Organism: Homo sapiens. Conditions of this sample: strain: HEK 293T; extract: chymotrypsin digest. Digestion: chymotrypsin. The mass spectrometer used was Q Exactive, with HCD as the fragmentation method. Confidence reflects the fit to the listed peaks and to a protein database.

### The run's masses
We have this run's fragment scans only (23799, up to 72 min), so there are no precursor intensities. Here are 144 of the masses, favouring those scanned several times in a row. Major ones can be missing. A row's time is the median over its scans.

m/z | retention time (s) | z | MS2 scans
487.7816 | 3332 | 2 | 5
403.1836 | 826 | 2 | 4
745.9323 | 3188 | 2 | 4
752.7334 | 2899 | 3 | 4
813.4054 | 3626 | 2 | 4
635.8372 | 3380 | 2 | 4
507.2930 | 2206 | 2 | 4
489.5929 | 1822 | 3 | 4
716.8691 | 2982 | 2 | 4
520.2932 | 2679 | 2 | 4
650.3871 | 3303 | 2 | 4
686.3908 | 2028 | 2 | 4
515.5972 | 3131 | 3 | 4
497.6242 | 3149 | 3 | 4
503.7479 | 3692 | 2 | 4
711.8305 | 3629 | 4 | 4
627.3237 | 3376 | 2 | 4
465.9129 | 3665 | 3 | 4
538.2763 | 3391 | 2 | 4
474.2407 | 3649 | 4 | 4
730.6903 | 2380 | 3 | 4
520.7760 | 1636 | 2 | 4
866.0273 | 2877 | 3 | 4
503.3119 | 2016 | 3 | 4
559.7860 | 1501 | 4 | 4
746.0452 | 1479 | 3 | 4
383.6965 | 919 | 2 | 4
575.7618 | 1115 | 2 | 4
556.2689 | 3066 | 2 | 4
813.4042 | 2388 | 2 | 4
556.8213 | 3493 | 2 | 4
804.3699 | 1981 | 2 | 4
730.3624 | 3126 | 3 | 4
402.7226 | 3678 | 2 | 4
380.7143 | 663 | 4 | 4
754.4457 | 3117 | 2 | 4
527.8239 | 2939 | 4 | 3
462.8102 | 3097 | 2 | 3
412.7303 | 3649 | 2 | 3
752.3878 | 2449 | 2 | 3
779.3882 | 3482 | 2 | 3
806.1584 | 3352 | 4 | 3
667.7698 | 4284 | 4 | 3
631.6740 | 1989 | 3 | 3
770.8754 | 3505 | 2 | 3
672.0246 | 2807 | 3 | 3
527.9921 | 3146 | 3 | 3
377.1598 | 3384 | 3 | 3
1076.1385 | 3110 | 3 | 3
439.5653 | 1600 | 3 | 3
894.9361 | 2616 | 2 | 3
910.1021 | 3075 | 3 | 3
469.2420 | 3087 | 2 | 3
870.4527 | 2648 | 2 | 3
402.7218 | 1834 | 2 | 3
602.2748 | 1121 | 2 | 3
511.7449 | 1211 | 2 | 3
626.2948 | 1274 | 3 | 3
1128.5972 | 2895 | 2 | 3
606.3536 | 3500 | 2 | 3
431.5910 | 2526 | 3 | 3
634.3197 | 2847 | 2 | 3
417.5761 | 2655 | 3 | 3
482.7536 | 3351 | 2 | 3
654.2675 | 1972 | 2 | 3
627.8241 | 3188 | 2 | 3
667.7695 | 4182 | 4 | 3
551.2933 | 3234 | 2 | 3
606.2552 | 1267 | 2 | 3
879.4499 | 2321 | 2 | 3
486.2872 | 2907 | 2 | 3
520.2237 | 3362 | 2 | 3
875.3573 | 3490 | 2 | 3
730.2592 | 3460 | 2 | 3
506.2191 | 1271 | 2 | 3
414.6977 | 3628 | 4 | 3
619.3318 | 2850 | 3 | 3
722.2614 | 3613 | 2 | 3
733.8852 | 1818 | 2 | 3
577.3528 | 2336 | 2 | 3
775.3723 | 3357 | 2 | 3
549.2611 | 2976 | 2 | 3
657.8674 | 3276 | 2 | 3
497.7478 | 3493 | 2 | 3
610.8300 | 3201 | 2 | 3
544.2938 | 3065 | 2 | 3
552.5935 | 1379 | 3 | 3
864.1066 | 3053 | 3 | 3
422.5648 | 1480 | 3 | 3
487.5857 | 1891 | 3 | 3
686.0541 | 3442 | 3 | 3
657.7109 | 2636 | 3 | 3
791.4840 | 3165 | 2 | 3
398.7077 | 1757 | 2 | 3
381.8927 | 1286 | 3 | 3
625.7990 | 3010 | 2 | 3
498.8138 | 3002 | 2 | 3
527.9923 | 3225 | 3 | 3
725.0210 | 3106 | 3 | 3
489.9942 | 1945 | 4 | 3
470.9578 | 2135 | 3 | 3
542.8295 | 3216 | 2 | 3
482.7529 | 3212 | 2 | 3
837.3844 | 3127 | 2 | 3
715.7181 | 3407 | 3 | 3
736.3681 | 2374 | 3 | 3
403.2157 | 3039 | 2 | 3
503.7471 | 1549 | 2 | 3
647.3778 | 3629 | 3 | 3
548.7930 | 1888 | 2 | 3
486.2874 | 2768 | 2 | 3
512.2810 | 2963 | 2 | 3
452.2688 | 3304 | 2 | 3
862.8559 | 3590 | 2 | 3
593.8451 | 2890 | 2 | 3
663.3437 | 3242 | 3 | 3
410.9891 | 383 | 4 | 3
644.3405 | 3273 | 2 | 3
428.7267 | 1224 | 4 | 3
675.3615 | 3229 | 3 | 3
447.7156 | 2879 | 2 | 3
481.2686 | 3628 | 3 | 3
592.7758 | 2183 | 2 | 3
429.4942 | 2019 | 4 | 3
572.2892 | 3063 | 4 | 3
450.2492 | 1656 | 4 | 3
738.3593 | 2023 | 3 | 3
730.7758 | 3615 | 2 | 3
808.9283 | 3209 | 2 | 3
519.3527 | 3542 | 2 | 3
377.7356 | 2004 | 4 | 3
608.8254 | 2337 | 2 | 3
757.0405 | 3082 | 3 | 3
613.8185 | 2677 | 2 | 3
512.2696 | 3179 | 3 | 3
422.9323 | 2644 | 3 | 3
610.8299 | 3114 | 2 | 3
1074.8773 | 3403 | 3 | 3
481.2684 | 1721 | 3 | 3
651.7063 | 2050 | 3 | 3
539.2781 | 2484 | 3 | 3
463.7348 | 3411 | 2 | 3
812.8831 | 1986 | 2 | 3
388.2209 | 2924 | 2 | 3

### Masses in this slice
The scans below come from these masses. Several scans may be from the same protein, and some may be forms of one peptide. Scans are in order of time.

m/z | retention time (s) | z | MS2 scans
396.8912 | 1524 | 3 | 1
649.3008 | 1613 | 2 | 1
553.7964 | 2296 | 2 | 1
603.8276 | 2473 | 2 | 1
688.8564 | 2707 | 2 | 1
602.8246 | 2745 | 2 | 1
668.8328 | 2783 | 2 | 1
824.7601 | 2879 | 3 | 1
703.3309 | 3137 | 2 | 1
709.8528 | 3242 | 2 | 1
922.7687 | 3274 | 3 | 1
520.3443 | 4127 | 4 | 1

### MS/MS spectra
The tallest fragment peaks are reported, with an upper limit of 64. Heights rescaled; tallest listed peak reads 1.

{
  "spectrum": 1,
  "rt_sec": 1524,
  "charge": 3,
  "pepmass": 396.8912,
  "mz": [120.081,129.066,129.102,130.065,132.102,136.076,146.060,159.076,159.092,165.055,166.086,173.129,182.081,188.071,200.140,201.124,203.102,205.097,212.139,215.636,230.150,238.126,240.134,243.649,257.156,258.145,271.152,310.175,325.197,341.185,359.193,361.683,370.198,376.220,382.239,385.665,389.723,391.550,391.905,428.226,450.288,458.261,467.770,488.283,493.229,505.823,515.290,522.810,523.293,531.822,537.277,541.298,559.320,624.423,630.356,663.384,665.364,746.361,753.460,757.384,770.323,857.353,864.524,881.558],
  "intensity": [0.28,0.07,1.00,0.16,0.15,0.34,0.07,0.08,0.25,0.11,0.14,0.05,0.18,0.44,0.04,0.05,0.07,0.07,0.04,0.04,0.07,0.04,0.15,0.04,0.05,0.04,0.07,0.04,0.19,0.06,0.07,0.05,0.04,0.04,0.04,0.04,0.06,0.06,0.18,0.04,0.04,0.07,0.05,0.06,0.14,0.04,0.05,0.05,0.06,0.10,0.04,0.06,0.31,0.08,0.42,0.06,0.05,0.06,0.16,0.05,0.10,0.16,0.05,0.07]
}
Proposed sequence: TKEVTAAREAL (0.99)
Source protein: Pre-mRNA-processing factor 19 (PRPF19, Q9UMS4)
Fragment annotation: 132.102 -> y1 | 488.283 -> y4 | 559.320 -> y5 | 230.150 -> b2 | 359.193 -> b3 | 458.261 -> b4 | 212.139 -> b2-18 | 341.185 -> b3-18 | 541.298 -> b5-18 | 271.152 -> b5-18^2+

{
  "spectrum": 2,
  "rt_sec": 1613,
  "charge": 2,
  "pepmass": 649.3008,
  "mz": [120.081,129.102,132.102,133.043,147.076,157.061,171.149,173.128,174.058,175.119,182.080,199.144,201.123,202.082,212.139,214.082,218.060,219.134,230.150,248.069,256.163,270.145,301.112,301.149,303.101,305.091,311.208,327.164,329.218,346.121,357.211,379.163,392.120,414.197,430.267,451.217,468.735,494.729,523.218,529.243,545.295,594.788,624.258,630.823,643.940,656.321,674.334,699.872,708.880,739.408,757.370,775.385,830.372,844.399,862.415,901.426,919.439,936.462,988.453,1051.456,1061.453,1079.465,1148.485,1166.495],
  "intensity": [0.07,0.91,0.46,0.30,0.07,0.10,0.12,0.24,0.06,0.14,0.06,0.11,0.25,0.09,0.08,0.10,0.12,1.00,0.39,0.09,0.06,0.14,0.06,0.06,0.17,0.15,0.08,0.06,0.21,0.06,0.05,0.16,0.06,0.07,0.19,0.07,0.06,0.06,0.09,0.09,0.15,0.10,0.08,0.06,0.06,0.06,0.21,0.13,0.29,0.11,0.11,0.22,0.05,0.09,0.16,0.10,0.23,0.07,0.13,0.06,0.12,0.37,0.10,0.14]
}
Proposed sequence: TKVTDETSGC[Carbamidomethyl]SL (0.99)
Source protein: Pre-mRNA-processing factor 19 (PRPF19, Q9UMS4)
Fragment annotation: 132.102 -> y1 | 219.134 -> y2 | 379.163 -> y3 | 523.218 -> y5 | 624.258 -> y6 | 230.150 -> b2 | 329.218 -> b3 | 430.267 -> b4 | 545.295 -> b5 | 674.334 -> b6 | 775.385 -> b7 | 862.415 -> b8 | 919.439 -> b9 | 1079.465 -> b10 | 1166.495 -> b11 | 201.123 -> y2-18 | 212.139 -> b2-18 | 311.208 -> b3-18 | 656.321 -> b6-18 | 757.370 -> b7-18 | 844.399 -> b8-18 | 901.426 -> b9-18 | 451.217 -> b9-18^2+ | 1061.453 -> b10-18 | 1148.485 -> b11-18 | 218.060 -> int GC[Carbamidomethyl] | 248.069 -> int C[Carbamidomethyl]S | 305.091 -> int SGC[Carbamidomethyl] | 392.120 -> int SGC[Carbamidomethyl]S | 133.043 -> immonium C(cam)

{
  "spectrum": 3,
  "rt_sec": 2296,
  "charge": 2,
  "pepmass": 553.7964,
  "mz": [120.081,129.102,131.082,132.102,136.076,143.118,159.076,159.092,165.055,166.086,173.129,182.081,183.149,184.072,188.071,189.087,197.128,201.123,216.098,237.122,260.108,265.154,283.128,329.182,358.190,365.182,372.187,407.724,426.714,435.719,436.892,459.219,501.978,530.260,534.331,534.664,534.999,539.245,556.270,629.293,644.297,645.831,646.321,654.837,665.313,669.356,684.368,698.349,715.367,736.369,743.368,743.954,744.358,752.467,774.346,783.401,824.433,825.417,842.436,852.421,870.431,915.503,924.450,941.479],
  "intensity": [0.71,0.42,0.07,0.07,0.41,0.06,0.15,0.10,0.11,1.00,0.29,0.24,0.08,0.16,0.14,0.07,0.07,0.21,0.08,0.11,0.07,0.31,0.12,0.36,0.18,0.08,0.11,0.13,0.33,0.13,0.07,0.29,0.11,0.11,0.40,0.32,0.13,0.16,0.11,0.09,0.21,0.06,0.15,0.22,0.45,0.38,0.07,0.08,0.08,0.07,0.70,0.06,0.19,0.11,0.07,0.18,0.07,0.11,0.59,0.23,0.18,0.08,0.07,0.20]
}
Proposed sequence: TGGADKNVVVF (0.98)
Source protein: Pre-mRNA-processing factor 19 (PRPF19, Q9UMS4)
Fragment annotation: 166.086 -> y1 | 265.154 -> y2 | 159.076 -> b2 | 216.098 -> b3 | 530.260 -> b6 | 644.297 -> b7 | 743.368 -> b8 | 372.187 -> b8^2+ | 842.436 -> b9 | 824.433 -> b9-18 | 825.417 -> b9-17 | 131.082 -> a2 | 120.081 -> immonium F

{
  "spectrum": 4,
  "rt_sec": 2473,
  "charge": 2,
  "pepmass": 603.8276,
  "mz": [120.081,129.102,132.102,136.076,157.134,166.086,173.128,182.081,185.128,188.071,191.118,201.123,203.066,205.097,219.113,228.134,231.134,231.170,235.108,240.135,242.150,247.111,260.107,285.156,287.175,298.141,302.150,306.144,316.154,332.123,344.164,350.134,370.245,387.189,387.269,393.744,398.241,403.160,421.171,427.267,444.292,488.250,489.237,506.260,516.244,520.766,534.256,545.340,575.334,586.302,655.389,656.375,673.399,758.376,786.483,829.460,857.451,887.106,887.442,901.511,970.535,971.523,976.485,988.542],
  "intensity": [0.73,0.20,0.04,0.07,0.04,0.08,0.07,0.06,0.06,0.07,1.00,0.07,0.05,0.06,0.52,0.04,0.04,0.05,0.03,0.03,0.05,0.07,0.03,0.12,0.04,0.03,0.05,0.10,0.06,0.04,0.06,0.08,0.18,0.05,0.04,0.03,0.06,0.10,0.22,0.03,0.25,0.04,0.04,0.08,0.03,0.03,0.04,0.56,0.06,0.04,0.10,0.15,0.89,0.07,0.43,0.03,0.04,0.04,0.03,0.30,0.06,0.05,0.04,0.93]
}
Proposed sequence: AFSDIQTGRVL (0.99)
Source protein: Pre-mRNA-processing factor 19 (PRPF19, Q9UMS4)
Fragment annotation: 132.102 -> y1 | 231.170 -> y2 | 387.269 -> y3 | 444.292 -> y4 | 545.340 -> y5 | 673.399 -> y6 | 786.483 -> y7 | 393.744 -> y7^2+ | 901.511 -> y8 | 988.542 -> y9 | 219.113 -> b2 | 306.144 -> b3 | 421.171 -> b4 | 534.256 -> b5 | 976.485 -> b9 | 370.245 -> y3-17 | 427.267 -> y4-17 | 655.389 -> y6-18 | 656.375 -> y6-17 | 970.535 -> y9-18 | 971.523 -> y9-17 | 403.160 -> b4-18 | 516.244 -> b5-18 | 191.118 -> a2 | 506.260 -> a5 | 203.066 -> int SD | 235.108 -> int FS | 242.150 -> int IQ | 332.123 -> int FSD-18 | 350.134 -> int FSD | 120.081 -> immonium F

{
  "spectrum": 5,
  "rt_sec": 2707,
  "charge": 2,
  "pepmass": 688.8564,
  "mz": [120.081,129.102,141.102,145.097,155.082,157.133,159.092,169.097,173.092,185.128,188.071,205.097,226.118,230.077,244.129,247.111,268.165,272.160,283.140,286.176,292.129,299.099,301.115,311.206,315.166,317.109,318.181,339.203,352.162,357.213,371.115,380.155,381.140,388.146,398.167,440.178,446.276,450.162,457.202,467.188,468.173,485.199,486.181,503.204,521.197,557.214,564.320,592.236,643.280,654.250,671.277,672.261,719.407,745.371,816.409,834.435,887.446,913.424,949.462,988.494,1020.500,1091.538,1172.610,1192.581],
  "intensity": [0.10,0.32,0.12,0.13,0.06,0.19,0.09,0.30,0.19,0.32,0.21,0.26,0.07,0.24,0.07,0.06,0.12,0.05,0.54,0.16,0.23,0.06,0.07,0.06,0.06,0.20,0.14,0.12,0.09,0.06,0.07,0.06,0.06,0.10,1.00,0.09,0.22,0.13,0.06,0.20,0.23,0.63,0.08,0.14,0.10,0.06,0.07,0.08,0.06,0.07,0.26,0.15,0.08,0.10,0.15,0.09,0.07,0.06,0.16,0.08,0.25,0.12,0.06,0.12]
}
Proposed sequence: LATAADDSSVKLW (0.99)
Source protein: Pre-mRNA-processing factor 19 (PRPF19, Q9UMS4)
Fragment annotation: 205.097 -> y1 | 318.181 -> y2 | 446.276 -> y3 | 719.407 -> y6 | 834.435 -> y7 | 949.462 -> y8 | 1020.500 -> y9 | 1091.538 -> y10 | 1192.581 -> y11 | 185.128 -> b2 | 286.176 -> b3 | 357.213 -> b4 | 1172.610 -> b12 | 268.165 -> b3-18 | 339.203 -> b4-18 | 913.424 -> b10-18 | 157.133 -> a2 | 226.118 -> int ATA-18 | 244.129 -> int ATA | 315.166 -> int ATAA | 159.092 -> immonium W

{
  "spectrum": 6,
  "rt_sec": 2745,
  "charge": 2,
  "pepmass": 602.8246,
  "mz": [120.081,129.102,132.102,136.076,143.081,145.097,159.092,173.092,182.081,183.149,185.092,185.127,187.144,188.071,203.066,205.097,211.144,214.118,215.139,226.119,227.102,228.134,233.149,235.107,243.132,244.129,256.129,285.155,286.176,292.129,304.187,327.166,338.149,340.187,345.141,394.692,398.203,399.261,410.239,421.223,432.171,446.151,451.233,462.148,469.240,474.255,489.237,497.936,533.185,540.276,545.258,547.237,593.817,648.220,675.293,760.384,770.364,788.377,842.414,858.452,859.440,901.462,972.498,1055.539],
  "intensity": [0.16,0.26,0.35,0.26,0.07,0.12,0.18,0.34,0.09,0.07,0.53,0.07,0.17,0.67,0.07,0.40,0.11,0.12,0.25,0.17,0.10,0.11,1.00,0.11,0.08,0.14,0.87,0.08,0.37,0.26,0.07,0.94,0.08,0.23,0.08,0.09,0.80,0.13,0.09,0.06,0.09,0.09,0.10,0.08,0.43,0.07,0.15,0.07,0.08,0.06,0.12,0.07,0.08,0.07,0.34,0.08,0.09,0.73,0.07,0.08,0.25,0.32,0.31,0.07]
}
Proposed sequence: DKSSEQILATL (0.99)
Source protein: Pre-mRNA-processing factor 19 (PRPF19, Q9UMS4)
Fragment annotation: 132.102 -> y1 | 233.149 -> y2 | 304.187 -> y3 | 244.129 -> b2 | 547.237 -> b5 | 675.293 -> b6 | 338.149 -> b6^2+ | 788.377 -> b7 | 394.692 -> b7^2+ | 901.462 -> b8 | 451.233 -> b8^2+ | 972.498 -> b9 | 215.139 -> y2-18 | 286.176 -> y3-18 | 399.261 -> y4-18 | 226.119 -> b2-18 | 227.102 -> b2-17 | 770.364 -> b7-18 | 1055.539 -> b10-18 | 760.384 -> a7 | 593.817 -> parent-18^2+ | 345.141 -> int SEQ | 432.171 -> int SSEQ

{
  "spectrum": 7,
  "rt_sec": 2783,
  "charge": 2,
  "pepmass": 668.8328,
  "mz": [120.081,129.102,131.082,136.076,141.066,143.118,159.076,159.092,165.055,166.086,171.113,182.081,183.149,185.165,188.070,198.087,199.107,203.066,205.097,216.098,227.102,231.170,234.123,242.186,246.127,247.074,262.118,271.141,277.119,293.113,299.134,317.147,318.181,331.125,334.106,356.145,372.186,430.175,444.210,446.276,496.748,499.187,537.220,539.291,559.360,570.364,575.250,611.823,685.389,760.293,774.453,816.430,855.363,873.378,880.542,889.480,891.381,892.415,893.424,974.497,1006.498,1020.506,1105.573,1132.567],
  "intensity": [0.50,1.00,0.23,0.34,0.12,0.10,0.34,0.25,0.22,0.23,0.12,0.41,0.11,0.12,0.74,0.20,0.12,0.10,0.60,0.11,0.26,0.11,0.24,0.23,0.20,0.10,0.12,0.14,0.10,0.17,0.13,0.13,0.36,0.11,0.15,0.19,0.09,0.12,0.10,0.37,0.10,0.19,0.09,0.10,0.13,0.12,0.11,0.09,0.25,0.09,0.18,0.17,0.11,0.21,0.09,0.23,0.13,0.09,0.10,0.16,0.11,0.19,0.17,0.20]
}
Proposed sequence: GTGTMDSQIKIW (0.99)
Source protein: Pre-mRNA-processing factor 19 (PRPF19, Q9UMS4)
Fragment annotation: 205.097 -> y1 | 318.181 -> y2 | 446.276 -> y3 | 559.360 -> y4 | 774.453 -> y6 | 889.480 -> y7 | 159.076 -> b2 | 216.098 -> b3 | 317.147 -> b4 | 891.381 -> b9 | 1132.567 -> b11 | 141.066 -> b2-18 | 198.087 -> b3-18 | 299.134 -> b4-18 | 430.175 -> b5-18 | 760.293 -> b8-18 | 873.378 -> b9-18 | 131.082 -> a2 | 331.125 -> int DSQ | 334.106 -> int MDS | 444.210 -> int DSQI | 159.092 -> immonium W

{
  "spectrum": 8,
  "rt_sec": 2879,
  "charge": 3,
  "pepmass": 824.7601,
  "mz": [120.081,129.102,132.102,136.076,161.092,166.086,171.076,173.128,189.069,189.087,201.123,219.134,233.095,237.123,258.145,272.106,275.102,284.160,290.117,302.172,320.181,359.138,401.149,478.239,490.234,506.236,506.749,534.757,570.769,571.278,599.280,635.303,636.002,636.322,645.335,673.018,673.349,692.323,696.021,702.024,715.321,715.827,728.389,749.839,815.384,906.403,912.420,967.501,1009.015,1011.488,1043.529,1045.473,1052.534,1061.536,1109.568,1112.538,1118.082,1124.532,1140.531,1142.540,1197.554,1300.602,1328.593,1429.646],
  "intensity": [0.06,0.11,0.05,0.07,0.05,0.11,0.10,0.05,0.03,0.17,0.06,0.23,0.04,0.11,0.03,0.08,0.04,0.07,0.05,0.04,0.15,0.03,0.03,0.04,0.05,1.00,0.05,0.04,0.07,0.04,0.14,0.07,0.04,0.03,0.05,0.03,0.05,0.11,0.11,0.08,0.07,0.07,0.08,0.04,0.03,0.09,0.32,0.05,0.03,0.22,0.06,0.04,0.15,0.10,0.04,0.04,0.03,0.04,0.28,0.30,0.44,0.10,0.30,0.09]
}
Proposed sequence: DLKERTNVANFPGHSGPITSIAF via the M+1 peak (0.60)
Source protein: Pre-mRNA-processing factor 19 (PRPF19, Q9UMS4), if the peptide is right
Fragment annotation: 166.086 -> y1 | 237.123 -> y2 | 967.501 -> b18^2+ | 1061.536 -> b20^2+ | 1118.082 -> b21^2+ | 636.322 -> b11-17^2+ | 1009.015 -> b19-18^2+ | 1052.534 -> b20-18^2+ | 1109.568 -> b21-17^2+ | 201.123 -> a2 | 120.081 -> immonium F

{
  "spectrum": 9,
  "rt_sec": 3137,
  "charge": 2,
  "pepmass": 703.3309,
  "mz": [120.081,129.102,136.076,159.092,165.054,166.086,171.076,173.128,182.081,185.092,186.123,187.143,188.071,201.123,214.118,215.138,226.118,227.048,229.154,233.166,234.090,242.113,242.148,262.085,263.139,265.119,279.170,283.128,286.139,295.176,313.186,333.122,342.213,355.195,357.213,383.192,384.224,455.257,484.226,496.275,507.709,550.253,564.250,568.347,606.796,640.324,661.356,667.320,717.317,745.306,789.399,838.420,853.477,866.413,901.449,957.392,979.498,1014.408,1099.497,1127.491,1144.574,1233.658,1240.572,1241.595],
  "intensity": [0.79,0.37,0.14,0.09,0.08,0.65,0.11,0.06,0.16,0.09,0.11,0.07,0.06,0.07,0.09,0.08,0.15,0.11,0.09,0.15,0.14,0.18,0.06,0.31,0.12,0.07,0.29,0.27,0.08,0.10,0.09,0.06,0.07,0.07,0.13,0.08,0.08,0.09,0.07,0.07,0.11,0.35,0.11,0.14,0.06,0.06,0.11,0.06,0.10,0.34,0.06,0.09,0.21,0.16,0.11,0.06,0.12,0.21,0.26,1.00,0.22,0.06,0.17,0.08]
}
Proposed sequence: TC[Carbamidomethyl]AQFHPDGLIF (0.99)
Source protein: Pre-mRNA-processing factor 19 (PRPF19, Q9UMS4)
Fragment annotation: 166.086 -> y1 | 279.170 -> y2 | 661.356 -> y6 | 1144.574 -> y10 | 262.085 -> b2 | 333.122 -> b3 | 745.306 -> b6 | 957.392 -> b8 | 1014.408 -> b9 | 507.709 -> b9^2+ | 1127.491 -> b10 | 564.250 -> b10^2+ | 1240.572 -> b11 | 234.090 -> a2 | 717.317 -> a6 | 1099.497 -> a10 | 286.139 -> int DGL | 383.192 -> int PDGL | 484.226 -> int AQFH | 496.275 -> int PDGLI | 120.081 -> immonium F

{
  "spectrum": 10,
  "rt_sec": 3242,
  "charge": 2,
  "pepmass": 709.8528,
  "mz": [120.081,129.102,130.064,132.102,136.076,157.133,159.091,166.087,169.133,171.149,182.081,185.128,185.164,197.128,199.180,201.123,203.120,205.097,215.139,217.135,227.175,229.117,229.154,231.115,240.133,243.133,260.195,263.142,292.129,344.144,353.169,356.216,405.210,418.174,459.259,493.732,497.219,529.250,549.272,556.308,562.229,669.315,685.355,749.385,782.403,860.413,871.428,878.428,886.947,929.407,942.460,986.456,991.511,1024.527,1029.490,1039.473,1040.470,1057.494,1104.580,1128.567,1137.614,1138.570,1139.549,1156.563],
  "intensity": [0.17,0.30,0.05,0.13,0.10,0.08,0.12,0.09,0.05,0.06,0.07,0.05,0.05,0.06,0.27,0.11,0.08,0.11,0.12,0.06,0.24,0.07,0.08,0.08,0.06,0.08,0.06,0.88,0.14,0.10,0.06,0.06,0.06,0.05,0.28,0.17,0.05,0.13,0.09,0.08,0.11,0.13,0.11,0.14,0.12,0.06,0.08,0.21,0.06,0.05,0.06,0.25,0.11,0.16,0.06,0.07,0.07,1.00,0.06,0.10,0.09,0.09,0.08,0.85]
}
Proposed sequence: KALQDEWDAVML (0.99)
Source protein: Pre-mRNA-processing factor 19 (PRPF19, Q9UMS4)
Fragment annotation: 132.102 -> y1 | 263.142 -> y2 | 556.308 -> b5 | 685.355 -> b6 | 871.428 -> b7 | 986.456 -> b8 | 493.732 -> b8^2+ | 1057.494 -> b9 | 529.250 -> b9^2+ | 1156.563 -> b10 | 1040.470 -> b9-17 | 1128.567 -> a10 | 157.133 -> int AL-28 | 185.128 -> int AL | 203.120 -> int VM-28 | 231.115 -> int VM | 159.091 -> immonium W

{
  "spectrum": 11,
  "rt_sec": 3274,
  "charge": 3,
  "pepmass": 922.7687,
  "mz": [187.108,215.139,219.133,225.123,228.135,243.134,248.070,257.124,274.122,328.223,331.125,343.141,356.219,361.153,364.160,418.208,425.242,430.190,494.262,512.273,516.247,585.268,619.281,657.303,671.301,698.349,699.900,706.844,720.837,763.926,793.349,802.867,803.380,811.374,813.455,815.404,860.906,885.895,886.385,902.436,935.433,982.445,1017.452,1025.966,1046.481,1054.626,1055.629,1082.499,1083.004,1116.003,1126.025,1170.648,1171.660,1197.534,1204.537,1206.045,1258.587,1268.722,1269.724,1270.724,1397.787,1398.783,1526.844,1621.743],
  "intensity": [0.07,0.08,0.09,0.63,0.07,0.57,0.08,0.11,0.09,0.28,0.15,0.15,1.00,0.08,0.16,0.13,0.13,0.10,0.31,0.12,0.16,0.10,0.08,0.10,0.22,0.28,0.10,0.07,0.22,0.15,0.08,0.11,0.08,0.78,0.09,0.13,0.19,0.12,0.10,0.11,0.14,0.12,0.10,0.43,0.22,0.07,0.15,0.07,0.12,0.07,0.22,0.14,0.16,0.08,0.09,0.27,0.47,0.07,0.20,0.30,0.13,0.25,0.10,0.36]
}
Proposed sequence: [Acetyl]-SLIC[Carbamidomethyl]SISNEVPEHPC[Carbamidomethyl]VSPVSNHVY (0.99)
Source protein: Pre-mRNA-processing factor 19 (PRPF19, Q9UMS4)
Fragment annotation: 418.208 -> y3 | 619.281 -> y5 | 815.404 -> y7 | 902.436 -> y8 | 1258.587 -> y11 | 1621.743 -> y14 | 811.374 -> y14^2+ | 860.906 -> y15^2+ | 982.445 -> y17^2+ | 1025.966 -> y18^2+ | 1082.499 -> y19^2+ | 1126.025 -> y20^2+ | 1206.045 -> y21^2+ | 243.134 -> b2 | 356.219 -> b3 | 516.247 -> b4 | 1046.481 -> b9 | 803.380 -> b14^2+ | 802.867 -> y14-17^2+ | 1017.452 -> y18-17^2+ | 1197.534 -> y21-17^2+ | 225.123 -> b2-18 | 585.268 -> b5-18 | 698.349 -> b6-18 | 215.139 -> a2 | 328.223 -> a3 | 187.108 -> int VS | 248.070 -> int C[Carbamidomethyl]S | 274.122 -> int IC[Carbamidomethyl] | 331.125 -> int SNE | 343.141 -> int IC[Carbamidomethyl]S-18 | 361.153 -> int IC[Carbamidomethyl]S | 364.160 -> int PEH | 430.190 -> int SNEV | 1083.004 -> y19^2+ M+1

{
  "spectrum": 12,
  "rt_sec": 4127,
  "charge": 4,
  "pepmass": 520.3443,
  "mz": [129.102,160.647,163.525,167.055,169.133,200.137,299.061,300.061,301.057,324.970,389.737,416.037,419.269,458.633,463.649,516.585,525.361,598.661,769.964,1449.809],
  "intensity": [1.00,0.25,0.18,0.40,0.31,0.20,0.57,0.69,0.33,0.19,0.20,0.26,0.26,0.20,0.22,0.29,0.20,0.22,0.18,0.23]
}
Proposed sequence: unknown

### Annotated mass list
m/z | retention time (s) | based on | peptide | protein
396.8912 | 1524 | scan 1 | TKEVTAAREAL | PRPF19
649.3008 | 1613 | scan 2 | TKVTDETSGC[Carbamidomethyl]SL | PRPF19
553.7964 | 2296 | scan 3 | TGGADKNVVVF | PRPF19
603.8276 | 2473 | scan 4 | AFSDIQTGRVL | PRPF19
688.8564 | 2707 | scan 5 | LATAADDSSVKLW | PRPF19
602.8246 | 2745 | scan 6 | DKSSEQILATL | PRPF19
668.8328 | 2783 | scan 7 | GTGTMDSQIKIW | PRPF19
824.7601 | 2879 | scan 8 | DLKERTNVANFPGHSGPITSIAF via the M+1 peak (uncertain) | PRPF19, if the peptide is right
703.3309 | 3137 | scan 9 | TC[Carbamidomethyl]AQFHPDGLIF | PRPF19
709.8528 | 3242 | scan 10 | KALQDEWDAVML | PRPF19
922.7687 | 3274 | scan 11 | [Acetyl]-SLIC[Carbamidomethyl]SISNEVPEHPC[Carbamidomethyl]VSPVSNHVY | PRPF19
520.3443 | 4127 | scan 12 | unknown | -

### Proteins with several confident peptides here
- Scans 1, 2, 3, 4, 5, 6, 7, 9, 10 and 11: 10 peptides of Pre-mRNA-processing factor 19 (PRPF19, Q9UMS4). These scans cover residues 2-25, 76-87, 121-131, 239-260, 331-377 and 407-419 of its 504 residues. Scan 8 may belong here too.